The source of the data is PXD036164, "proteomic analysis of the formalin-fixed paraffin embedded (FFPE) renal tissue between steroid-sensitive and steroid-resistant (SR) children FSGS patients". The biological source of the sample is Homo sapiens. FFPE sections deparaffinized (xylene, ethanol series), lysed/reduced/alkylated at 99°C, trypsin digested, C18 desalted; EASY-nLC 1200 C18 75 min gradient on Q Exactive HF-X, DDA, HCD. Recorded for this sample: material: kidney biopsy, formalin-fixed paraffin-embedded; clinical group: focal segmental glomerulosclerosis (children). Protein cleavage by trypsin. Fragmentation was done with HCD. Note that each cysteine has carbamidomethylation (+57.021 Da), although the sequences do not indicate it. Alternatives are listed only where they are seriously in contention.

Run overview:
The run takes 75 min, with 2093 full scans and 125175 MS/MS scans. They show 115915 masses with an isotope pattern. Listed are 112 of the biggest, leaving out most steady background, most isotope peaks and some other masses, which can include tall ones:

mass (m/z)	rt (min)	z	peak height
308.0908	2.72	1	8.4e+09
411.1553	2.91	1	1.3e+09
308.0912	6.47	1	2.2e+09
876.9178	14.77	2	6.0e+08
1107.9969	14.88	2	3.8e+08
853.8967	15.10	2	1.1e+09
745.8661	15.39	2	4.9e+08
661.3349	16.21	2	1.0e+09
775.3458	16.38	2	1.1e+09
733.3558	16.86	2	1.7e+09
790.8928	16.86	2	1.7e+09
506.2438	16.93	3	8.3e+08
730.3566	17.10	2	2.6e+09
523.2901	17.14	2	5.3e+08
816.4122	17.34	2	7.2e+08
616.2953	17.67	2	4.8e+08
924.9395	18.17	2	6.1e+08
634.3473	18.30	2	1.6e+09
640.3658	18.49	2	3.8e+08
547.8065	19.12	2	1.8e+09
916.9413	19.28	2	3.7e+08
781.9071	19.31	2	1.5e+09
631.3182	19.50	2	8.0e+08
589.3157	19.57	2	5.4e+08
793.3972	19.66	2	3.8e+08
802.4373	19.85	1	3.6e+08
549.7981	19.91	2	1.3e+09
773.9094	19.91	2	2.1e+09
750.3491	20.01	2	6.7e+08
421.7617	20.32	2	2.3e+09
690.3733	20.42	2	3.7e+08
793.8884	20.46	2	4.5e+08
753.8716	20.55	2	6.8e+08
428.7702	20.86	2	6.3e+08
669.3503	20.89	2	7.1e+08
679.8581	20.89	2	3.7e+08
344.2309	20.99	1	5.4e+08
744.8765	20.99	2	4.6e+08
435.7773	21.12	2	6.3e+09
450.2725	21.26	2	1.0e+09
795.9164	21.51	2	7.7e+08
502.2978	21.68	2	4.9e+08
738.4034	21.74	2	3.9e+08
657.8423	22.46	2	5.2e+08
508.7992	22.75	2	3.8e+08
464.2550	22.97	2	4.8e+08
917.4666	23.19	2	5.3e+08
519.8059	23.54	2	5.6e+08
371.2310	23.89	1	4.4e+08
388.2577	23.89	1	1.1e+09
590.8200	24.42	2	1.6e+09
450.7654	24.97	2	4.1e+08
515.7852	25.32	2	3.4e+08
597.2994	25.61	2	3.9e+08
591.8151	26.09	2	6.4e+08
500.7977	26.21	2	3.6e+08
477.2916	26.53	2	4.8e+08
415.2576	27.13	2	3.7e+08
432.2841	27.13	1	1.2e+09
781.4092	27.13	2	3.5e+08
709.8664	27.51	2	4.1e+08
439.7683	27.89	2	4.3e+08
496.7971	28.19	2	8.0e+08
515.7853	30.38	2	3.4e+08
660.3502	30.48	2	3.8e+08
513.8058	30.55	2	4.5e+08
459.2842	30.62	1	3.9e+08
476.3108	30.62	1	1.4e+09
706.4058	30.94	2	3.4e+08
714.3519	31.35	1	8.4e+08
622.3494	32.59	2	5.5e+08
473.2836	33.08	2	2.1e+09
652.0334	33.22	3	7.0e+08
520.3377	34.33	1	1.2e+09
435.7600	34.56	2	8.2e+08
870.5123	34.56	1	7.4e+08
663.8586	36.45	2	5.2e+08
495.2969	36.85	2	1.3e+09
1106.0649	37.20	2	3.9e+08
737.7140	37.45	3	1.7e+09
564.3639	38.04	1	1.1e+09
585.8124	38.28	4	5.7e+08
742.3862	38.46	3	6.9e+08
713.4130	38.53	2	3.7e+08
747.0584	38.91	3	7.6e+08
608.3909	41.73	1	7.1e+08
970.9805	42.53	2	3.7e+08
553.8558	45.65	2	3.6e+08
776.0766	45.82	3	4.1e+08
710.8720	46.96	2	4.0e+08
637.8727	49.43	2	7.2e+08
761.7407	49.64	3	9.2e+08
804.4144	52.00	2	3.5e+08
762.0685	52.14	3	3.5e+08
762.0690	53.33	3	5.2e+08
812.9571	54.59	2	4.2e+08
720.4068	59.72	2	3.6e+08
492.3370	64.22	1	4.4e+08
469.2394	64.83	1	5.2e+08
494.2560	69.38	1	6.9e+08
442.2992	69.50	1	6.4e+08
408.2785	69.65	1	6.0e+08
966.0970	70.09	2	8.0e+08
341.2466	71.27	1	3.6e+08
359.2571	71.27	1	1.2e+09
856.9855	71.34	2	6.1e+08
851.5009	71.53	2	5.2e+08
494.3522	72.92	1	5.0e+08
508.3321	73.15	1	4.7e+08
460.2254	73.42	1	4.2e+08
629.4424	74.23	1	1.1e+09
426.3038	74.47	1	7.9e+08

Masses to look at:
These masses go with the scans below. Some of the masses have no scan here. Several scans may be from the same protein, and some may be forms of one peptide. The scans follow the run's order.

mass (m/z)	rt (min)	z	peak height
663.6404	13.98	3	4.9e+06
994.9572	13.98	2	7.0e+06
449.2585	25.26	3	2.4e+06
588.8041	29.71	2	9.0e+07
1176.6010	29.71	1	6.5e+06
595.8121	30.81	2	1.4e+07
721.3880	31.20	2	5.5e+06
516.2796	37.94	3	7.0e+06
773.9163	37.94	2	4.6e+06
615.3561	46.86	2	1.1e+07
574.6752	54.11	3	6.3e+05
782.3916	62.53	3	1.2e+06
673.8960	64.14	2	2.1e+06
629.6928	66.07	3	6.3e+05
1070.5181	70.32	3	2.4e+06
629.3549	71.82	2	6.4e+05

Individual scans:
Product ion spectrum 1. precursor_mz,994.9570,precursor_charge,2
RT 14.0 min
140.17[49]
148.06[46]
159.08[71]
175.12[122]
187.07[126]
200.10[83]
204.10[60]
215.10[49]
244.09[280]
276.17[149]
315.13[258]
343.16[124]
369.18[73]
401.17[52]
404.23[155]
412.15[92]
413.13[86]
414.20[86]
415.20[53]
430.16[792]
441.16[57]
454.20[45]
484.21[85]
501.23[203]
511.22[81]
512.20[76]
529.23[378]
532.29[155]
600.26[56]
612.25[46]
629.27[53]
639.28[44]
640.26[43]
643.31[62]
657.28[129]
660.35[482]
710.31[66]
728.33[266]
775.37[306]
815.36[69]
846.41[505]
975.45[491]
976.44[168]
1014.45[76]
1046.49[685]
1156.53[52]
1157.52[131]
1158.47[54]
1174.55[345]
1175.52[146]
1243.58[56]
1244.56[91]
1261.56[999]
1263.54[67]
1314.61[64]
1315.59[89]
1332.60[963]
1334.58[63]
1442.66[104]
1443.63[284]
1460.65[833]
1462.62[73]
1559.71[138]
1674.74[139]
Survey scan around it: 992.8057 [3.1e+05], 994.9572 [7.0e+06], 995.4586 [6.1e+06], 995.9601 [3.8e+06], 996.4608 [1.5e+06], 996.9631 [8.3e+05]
Assignments: y1 +R = 175.12, y2 +T = 276.17, y3 +Q = 404.23, y4 +Q = 532.29, y5 +Q = 660.35, y6 +D = 775.37, y7 +A = 846.41, y8 +E = 975.45, y9 +A = 1046.49, y10 +Q = 1174.55, y11 +S = 1261.56, y12 +A = 1332.60, y13 +Q = 1460.65, y14 +V = 1559.71, y15 +D = 1674.74, b2 +DA = 187.07, b3 +Q = 315.13, b4 +D = 430.16, b5 +V = 529.23, b6 +Q = 657.28, b7 +A = 728.33, b8 +S = 815.36, b10 +QA = 1014.45, y5-NH3 = 643.31, y10-H2O = 1156.53, y10-NH3 = 1157.52, y11-H2O = 1243.58, y11-NH3 = 1244.56, y12-H2O = 1314.61, y12-NH3 = 1315.59, y13-H2O = 1442.66, y13-NH3 = 1443.63, b4-H2O = 412.15, b4-NH3 = 413.13, b5-H2O = 511.22, b5-NH3 = 512.20, b6-H2O = 639.28, b6-NH3 = 640.26, b7-H2O = 710.31, a2 = 159.08, a5 = 501.23, int(AQ) = 200.10, int(DV) = 215.10, int(QD) = 244.09, int(QDV) = 343.16
ID: DAQDVQASQAEADQQQTR - 99%
From: Ribosome-binding protein 1 (RRBP1, Q9P2E9)

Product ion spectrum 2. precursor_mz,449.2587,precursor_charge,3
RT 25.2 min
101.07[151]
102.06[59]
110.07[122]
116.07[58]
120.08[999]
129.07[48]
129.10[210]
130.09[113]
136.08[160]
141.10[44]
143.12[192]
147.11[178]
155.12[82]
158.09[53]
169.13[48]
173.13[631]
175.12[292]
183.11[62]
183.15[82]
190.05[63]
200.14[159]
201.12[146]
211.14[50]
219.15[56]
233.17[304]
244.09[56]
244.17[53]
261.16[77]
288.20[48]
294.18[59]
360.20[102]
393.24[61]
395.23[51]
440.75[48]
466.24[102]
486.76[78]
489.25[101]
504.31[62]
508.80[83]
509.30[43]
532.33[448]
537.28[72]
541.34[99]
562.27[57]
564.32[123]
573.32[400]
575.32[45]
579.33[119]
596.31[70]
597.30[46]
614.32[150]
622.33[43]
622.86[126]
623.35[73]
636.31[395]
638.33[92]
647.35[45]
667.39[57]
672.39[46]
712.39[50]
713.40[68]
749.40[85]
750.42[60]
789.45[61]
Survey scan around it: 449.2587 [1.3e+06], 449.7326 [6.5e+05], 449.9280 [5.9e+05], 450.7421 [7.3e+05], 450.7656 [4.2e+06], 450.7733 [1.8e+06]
Assignments: y1 +R = 175.12, y4 +PLF = 532.33, y5 +D = 647.35, y6 2+ +K[+14.0157] = 395.23, y8 2+ +NI = 508.80, y9 2+ +E = 573.32, y10 2+ +V = 622.86, b2 +TV = 201.12, y1-NH3 = 158.09, y9-H2O 2+ = 564.32, b2-H2O = 183.11, a2 = 173.13, int(PL-CO) = 183.15, int(PL) = 211.14, int(LF-CO) = 233.17, int(EN) = 244.09, int(LF) = 261.16, imm(E) = 102.06, imm(F) = 120.08
ID: TVENIK[+14.0157]DPLFR - 85%; other - 15%
From: Cytoplasmic dynein 1 heavy chain 1 (DYNC1H1, Q14204)

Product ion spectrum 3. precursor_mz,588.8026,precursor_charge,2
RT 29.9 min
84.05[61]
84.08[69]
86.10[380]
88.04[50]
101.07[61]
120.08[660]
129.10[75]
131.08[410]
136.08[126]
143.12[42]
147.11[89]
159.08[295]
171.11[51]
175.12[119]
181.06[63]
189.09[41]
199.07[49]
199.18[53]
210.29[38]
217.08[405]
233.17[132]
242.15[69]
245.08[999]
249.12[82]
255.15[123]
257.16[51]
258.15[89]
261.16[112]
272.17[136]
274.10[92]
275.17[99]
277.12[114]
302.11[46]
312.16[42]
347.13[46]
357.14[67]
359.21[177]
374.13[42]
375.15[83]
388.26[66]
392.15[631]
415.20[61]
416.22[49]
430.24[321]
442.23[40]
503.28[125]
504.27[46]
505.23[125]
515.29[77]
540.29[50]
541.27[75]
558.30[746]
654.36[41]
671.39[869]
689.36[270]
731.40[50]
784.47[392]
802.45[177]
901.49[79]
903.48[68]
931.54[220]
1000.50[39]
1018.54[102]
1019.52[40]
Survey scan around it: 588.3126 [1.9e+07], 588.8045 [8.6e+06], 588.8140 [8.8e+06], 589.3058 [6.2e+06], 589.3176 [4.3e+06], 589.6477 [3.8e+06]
Assignments: y1 +K = 147.11, y2 +Q = 275.17, y3 +I = 388.26, y4 +D = 503.28, y5 +W = 689.36, y6 +L = 802.45, y7 +T = 903.48, y8 +D = 1018.54, b2 +SA = 159.08, b3 +D = 274.10, b4 +T = 375.15, y1-H2O = 129.10, y2-H2O = 257.16, y2-NH3 = 258.15, y8-H2O = 1000.50, b4-H2O = 357.14, a2 = 131.08, int(LWD) = 415.20, imm(Q-NH3) = 84.05, imm(K-NH3) = 84.08, imm(L/I) = 86.10, imm(D) = 88.04, imm(Q) = 101.07
ID: SADTLWDIQK - 99%
From: L-lactate dehydrogenase B chain (LDHB, P07195)
Another precursor seems to contribute: DEFLIQASPR/2 at m/z 588.31, with y1 = 175.12, b2 = 245.08, y2 = 272.17, y3 = 359.21, b3 = 392.15, y4 = 430.24, b4 = 505.23, y5 = 558.30, y6 = 671.39, y7 = 784.47, y8 = 931.54

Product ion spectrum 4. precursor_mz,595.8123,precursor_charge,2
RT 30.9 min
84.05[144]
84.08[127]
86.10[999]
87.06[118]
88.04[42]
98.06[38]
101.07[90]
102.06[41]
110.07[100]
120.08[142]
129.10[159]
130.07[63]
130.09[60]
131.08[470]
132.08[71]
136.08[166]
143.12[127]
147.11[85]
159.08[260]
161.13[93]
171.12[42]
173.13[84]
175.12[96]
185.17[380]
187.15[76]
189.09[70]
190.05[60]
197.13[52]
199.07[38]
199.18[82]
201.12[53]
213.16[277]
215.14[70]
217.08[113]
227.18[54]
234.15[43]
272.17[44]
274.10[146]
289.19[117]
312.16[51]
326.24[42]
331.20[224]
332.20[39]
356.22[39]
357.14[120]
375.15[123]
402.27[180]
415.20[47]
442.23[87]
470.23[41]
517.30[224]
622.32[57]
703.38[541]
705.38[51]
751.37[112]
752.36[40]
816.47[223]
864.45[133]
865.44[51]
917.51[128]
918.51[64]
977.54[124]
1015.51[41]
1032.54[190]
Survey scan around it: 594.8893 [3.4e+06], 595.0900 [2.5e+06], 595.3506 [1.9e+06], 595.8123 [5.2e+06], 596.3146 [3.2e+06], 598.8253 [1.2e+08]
Assignments: none
ID: none found

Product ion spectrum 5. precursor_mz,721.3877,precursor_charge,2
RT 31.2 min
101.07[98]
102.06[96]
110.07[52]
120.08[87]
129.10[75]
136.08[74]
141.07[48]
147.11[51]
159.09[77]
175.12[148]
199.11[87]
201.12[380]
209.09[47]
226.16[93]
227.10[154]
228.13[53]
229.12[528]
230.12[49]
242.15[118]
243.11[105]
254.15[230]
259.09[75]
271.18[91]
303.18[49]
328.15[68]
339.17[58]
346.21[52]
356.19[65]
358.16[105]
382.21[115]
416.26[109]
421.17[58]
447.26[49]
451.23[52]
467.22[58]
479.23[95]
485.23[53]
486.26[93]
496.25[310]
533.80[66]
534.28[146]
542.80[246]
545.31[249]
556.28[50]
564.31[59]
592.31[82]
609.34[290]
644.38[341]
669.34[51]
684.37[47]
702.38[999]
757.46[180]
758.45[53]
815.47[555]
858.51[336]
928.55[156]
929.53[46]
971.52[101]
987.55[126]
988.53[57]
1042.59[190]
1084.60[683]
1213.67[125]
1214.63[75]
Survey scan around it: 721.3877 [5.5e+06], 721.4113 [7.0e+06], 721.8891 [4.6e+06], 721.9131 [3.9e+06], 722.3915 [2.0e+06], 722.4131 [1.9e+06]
Assignments: y1 +R = 175.12, y2 +Q = 303.18, y3 +L = 416.26, y4 +E = 545.31, y5 +V = 644.38, y6 +L = 757.46, y7 +T = 858.51, y8 +E = 987.55, y9 +P = 1084.60, y9 2+ = 542.80, b2 +VE = 229.12, b3 +E = 358.16, y9-H2O 2+ = 533.80, a2 = 201.12, int(PET) = 328.15, imm(Q) = 101.07, imm(E) = 102.06, b2 iso1 = 230.12
ID: VEEPETLVELQR - 99%
From: ATP synthase mitochondrial F1 complex assembly factor 2 (ATPAF2, Q8N5M1)

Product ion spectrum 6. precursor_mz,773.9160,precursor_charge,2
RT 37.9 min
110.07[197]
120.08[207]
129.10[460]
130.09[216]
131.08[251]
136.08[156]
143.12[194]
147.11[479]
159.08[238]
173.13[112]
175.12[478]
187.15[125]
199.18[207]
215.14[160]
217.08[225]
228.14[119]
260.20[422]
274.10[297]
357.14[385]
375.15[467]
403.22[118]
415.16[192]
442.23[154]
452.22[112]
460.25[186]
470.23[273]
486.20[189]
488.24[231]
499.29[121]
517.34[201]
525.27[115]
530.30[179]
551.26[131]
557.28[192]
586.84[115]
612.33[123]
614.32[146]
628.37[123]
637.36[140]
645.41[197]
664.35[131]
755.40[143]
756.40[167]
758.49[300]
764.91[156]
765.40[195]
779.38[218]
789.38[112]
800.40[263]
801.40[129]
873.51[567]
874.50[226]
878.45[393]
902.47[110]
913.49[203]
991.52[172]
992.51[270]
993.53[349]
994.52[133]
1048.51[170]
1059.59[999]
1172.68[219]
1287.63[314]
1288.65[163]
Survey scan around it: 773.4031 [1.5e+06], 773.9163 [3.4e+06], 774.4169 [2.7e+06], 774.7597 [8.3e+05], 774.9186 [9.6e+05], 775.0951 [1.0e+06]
Relative to scan 3, this peptide measures about 370.23 Da heavier. The peaks in common include scan 3's b2, b3, b4 and y1. Shifted by that mass: scan 3's y2 to 645.41 (y5 here), y3 to 758.49 (y6 here), y4 to 873.51 (y7 here), y5 to 1059.59 (y8 here), y6 to 1172.68 (y9 here).
Assignments: y1 +K = 147.11, y2 +L = 260.20, y4 +K[+14.0157]D = 517.34, y5 +Q = 645.41, y6 +I = 758.49, y7 +D = 873.51, y8 +W = 1059.59, y8 2+ = 530.30, y9 +L = 1172.68, y9 2+ = 586.84, y10 2+ +T = 637.36, b2 +SA = 159.08, b3 +D = 274.10, b4 +T = 375.15, b5 +L = 488.24, b11 = 1287.63, y1-H2O = 129.10, y1-NH3 = 130.09, y5-NH3 = 628.37, b4-H2O = 357.14, b5-H2O = 470.23, a2 = 131.08, precursor-H2O 2+ = 764.91, precursor-NH3 2+ = 765.40, int(DT) = 217.08, int(DIQK[+14.0157]) = 499.29
ID: SADTLWDIQK[+14.0157]DLK - 70%; SADTLWDIQKD[+14.0157]LK - 20%
Same sequence; the site is what is uncertain.
From: L-lactate dehydrogenase B chain (LDHB, P07195)

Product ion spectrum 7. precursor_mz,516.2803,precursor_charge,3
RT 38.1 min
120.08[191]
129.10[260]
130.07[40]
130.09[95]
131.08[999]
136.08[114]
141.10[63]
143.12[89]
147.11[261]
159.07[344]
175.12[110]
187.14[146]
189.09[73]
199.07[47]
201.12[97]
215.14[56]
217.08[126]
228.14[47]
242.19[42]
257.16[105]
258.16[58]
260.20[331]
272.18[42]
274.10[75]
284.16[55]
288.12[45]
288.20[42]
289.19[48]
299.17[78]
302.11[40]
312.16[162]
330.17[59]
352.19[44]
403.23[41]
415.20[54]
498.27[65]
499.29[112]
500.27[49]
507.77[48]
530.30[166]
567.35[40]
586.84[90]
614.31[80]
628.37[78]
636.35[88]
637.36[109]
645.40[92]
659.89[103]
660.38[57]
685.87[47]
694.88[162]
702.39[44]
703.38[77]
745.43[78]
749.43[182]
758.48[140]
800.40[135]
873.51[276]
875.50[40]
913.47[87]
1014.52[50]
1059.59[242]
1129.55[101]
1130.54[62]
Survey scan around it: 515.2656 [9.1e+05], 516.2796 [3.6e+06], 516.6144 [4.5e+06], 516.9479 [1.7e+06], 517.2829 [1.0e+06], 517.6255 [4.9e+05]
Assignments: none
ID: unidentified

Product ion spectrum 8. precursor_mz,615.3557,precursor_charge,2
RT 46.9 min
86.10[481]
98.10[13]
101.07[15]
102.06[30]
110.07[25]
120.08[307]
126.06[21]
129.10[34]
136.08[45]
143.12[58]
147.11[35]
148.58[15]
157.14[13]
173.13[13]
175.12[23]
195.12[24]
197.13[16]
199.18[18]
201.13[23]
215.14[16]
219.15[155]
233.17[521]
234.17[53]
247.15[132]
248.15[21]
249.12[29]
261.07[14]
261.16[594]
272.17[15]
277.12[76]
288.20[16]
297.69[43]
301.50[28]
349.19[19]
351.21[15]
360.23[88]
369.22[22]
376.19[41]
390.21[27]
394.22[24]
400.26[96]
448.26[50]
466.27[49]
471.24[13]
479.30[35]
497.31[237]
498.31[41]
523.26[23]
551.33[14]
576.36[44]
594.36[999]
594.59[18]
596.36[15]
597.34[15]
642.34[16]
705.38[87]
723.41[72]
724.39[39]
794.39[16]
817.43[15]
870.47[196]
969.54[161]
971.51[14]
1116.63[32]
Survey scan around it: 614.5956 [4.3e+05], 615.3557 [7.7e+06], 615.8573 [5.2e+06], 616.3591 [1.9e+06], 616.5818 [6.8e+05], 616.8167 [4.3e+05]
Assignments: y1 +K = 147.11, y4 +PGV = 400.26, y5 +P = 497.31, y6 +P = 594.36, y6 2+ = 297.69, y7 +E = 723.41, y8 +F = 870.47, y9 +V = 969.54, y10 +F = 1116.63, b2 +IF = 261.16, b3 +V = 360.23, y1-H2O = 129.10, y7-H2O = 705.38, a2 = 233.17, int(FV-CO) = 219.15, int(FV) = 247.15, int(FE-CO) = 249.12, int(FE) = 277.12, int(PPPG) = 349.19, int(PPGV) = 351.21, int(FVF) = 394.22, int(PPPGV) = 448.26, int(FVFE) = 523.26, imm(L/I) = 86.10, imm(E) = 102.06, imm(F) = 120.08
ID: IFVFEPPPGVK - 99%
From: Cytoplasmic dynein 1 heavy chain 1 (DYNC1H1, Q14204)

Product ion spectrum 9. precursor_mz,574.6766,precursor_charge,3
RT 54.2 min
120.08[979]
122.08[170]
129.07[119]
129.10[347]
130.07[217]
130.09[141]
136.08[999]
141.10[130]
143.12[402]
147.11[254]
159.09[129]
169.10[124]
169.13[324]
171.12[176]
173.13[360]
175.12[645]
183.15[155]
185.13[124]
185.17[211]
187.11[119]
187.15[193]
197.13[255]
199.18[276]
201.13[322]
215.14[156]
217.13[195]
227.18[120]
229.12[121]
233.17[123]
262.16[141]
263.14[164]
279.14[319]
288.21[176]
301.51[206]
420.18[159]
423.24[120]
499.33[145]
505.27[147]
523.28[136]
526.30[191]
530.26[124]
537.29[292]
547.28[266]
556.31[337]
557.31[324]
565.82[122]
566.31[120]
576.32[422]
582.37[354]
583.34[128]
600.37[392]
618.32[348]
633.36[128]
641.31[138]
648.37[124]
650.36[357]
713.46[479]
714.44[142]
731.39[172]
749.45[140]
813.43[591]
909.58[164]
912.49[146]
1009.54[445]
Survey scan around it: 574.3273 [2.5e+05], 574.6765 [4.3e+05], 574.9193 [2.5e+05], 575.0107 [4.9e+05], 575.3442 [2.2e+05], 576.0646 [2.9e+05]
Assignments: y1 +R = 175.12, y3 +FT = 423.24, y4 +N = 537.29, y5 +L = 650.36, y6 +Y = 813.43, y7 +V = 912.49, y8 +P = 1009.54, y8 2+ = 505.27, b5 = 499.33, b6 +T = 600.37, b7 +L = 713.46, b9 +PV = 909.58, b2-NH3 = 197.13, b6-H2O = 582.37, b6-NH3 = 583.34, int(TL-CO) = 187.15, int(TL) = 215.14, imm(F) = 120.08, imm(Y) = 136.08
ID: K[+14.0157]ASVVTLPVYLNFTR - 90%
From: Cytoplasmic dynein 1 heavy chain 1 (DYNC1H1, Q14204)

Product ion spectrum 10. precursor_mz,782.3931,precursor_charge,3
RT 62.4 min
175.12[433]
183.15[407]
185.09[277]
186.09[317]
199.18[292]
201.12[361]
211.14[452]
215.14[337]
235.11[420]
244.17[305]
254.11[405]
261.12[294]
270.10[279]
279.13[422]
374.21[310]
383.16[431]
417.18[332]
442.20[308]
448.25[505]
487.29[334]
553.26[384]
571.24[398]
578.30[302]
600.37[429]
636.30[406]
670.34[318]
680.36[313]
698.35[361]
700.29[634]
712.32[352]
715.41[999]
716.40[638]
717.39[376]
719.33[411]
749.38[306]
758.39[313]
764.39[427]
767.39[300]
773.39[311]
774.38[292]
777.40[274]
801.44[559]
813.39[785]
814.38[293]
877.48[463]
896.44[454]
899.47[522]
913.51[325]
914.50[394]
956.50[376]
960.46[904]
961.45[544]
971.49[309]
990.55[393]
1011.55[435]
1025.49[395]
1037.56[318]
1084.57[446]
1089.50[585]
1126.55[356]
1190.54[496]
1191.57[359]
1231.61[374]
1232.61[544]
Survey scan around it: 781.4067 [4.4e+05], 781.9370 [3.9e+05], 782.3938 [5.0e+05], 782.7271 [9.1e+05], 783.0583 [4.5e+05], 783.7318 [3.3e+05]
Assignments: y4 = 553.26, y5 +M[+15.9949] = 700.29, y6 +I = 813.39, y7 +F = 960.46, y8 +E = 1089.50, y9 +T = 1190.54, b2 +YP = 261.12, b3 +L = 374.21, b4 +I = 487.29, b5 +I = 600.37, b6 +D = 715.41, b9 +PSG = 956.50, b10 +Q = 1084.57, y5-CH4SO = 636.30, y6-CH4SO = 749.38, y8-CH4SO = 1025.49
ID: YPLIIDPSGQATEFIM[+15.9949]NEYK - 99%
From: Cytoplasmic dynein 1 heavy chain 1 (DYNC1H1, Q14204)

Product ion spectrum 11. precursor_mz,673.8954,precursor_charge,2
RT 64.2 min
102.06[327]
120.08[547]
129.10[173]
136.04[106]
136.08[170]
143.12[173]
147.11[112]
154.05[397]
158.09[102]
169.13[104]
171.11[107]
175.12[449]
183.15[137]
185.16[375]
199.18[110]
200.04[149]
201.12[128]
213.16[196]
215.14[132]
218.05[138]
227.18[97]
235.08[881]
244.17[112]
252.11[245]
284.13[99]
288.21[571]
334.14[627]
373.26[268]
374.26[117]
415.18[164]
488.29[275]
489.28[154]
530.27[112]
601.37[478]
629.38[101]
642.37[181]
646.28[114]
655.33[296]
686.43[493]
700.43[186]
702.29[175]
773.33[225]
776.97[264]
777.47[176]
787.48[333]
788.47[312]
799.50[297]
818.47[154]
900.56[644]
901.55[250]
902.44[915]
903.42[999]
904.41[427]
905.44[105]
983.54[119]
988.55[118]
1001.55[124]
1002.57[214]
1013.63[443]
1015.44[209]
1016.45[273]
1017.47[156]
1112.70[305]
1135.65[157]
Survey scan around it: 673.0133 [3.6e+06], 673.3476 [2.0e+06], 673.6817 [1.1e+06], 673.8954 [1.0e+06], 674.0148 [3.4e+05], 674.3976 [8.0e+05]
Assignments: y1 +R = 175.12, y2 +L = 288.21, y6 = 686.43, y7 +L = 799.50, y8 +T = 900.56, y9 +L = 1013.63, y10 +V = 1112.70, b2 +SM[+15.9949] = 235.08, b3 +V = 334.14, y1-NH3 = 158.09, b5-H2O = 530.27
ID: SM[+15.9949]VLTLGLIDLR - 99%
From: ATP synthase mitochondrial F1 complex assembly factor 2 (ATPAF2, Q8N5M1)

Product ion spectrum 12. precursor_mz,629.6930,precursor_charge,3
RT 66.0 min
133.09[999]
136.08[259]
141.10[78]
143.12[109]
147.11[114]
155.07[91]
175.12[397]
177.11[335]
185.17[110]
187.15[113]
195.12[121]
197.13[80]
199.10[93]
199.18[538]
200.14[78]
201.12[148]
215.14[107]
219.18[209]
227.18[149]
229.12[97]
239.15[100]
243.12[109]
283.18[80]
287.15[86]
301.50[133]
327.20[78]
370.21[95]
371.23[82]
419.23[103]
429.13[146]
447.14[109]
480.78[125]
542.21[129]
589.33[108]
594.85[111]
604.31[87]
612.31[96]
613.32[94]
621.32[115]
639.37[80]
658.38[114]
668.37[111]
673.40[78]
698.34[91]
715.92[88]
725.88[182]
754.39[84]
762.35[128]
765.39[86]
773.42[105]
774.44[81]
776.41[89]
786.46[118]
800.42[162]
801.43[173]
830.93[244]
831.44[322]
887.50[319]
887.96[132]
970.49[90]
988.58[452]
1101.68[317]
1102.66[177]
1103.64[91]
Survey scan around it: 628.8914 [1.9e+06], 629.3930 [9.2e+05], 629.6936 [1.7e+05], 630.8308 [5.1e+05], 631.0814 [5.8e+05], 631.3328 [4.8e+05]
Assignments: y1 +R = 175.12, y5 = 673.40, y8 +TTL = 988.58, y9 +I = 1101.68, y12 2+ +DTI = 715.92, y13 2+ +D = 773.42, y14 2+ +D = 830.93, b2 +IL = 227.18, a2 = 199.18, int(DDDT) = 447.14
ID: ILDDDTIITTLENLK[+14.0157]R - 30%; ILDDDTIITTLE[+14.0157]NLKR - 10%; other - 60%
Same sequence; the site is what is uncertain.
From: Cytoplasmic dynein 1 heavy chain 1 (DYNC1H1, Q14204), if the peptide is right

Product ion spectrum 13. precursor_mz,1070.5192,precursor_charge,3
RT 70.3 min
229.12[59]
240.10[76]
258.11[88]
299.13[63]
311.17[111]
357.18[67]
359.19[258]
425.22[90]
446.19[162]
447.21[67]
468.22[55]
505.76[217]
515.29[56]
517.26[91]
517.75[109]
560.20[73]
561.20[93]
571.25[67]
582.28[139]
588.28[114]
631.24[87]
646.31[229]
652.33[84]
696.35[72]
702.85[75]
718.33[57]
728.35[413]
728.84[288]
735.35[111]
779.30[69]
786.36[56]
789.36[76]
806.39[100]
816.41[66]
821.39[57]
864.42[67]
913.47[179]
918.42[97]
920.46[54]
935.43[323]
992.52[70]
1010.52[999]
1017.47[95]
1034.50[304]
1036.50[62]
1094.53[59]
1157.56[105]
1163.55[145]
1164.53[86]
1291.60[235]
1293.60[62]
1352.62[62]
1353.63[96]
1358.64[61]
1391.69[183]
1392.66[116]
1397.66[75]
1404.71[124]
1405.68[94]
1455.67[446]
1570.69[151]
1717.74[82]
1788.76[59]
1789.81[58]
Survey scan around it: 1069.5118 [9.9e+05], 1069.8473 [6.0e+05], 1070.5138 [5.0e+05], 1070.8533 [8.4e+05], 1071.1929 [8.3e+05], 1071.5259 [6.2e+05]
Assignments: y7 = 806.39, y9 +EV = 1034.50, y9 2+ = 517.75, y10 +E = 1163.55, y10 2+ = 582.28, y7-NH3 = 789.36, y9-NH3 = 1017.47
ID: EELKKVCQEMYLTYGDGEEVGGMWVEK isolated at M+2 - 45%; other - 55%
From: Cytoplasmic dynein 1 heavy chain 1 (DYNC1H1, Q14204), if the peptide is right

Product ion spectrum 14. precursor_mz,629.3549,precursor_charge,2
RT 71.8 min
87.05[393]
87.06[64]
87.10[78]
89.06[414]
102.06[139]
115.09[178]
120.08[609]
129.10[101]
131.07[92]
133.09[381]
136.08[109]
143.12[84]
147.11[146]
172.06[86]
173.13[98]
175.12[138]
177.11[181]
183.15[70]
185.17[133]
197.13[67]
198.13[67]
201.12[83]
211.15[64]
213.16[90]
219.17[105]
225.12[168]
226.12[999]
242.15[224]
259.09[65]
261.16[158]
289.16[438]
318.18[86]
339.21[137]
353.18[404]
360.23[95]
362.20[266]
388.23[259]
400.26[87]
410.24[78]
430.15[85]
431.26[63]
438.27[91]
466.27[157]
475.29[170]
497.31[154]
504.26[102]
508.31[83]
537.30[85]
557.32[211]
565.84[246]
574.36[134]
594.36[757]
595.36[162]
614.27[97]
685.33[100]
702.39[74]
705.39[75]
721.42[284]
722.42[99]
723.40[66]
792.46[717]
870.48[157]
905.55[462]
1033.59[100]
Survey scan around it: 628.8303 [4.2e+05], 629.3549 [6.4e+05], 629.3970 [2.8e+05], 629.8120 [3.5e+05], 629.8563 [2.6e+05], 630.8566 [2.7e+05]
Relative to scan 8, the neutral mass is about 28.00 Da heavier. Recurring here: scan 8's y1, y4, y5, y6, y7 and y8. Moved by the same mass: that scan's b2 to 289.16, b3 to 388.23.
Assignments: y1 +K = 147.11, y4 +PGV = 400.26, y5 +P = 497.31, y6 +P = 594.36, y7 +E = 723.40, y7 2+ = 362.20, y8 +F = 870.48, b2 +[+27.9949]-IF = 289.16, b3 +V = 388.23, y1-H2O = 129.10, y7-H2O = 705.39, a2 = 261.16, a3 = 360.23, imm(E) = 102.06, imm(F) = 120.08
ID: [+27.9949]-IFVFEPPPGVK - 85%; other - 15%
From: Cytoplasmic dynein 1 heavy chain 1 (DYNC1H1, Q14204)

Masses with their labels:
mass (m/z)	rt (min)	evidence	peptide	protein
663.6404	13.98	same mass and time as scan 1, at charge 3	DAQDVQASQAEADQQQTR	RRBP1
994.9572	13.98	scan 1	DAQDVQASQAEADQQQTR	RRBP1
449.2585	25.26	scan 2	TVENIK[+14.0157]DPLFR	DYNC1H1
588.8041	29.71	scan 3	SADTLWDIQK	LDHB
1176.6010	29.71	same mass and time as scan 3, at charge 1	SADTLWDIQK	LDHB
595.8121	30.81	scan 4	unknown	-
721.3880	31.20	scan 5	VEEPETLVELQR	ATPAF2
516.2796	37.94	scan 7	unknown	-
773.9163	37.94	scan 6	SADTLWDIQK[+14.0157]DLK (site uncertain)	LDHB
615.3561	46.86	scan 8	IFVFEPPPGVK	DYNC1H1
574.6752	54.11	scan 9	K[+14.0157]ASVVTLPVYLNFTR	DYNC1H1
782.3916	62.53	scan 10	YPLIIDPSGQATEFIM[+15.9949]NEYK	DYNC1H1
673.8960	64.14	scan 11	SM[+15.9949]VLTLGLIDLR	ATPAF2
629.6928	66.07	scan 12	ILDDDTIITTLENLK[+14.0157]R (only a guess)	DYNC1H1, if the peptide is right
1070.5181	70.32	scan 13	EELKKVCQEMYLTYGDGEEVGGMWVEK isolated at M+2 (only a guess)	DYNC1H1, if the peptide is right
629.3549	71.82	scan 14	[+27.9949]-IFVFEPPPGVK	DYNC1H1

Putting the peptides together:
- Scans 2, 8, 9, 10 and 14: 4 peptides of Cytoplasmic dynein 1 heavy chain 1 (DYNC1H1, Q14204). These scans cover residues 3586-3605, 4144-4154, 4401-4411 and 4601-4615 of its 4646 residues. Scans 12 and 13 may belong here too.
- Scans 3 and 6: 2 peptides of L-lactate dehydrogenase B chain (LDHB, P07195). These scans cover residues 320-332 of its 334 residues.
- Scans 5 and 11: 2 peptides of ATP synthase mitochondrial F1 complex assembly factor 2 (ATPAF2, Q8N5M1). These scans cover residues 144-155 and 216-227 of its 289 residues.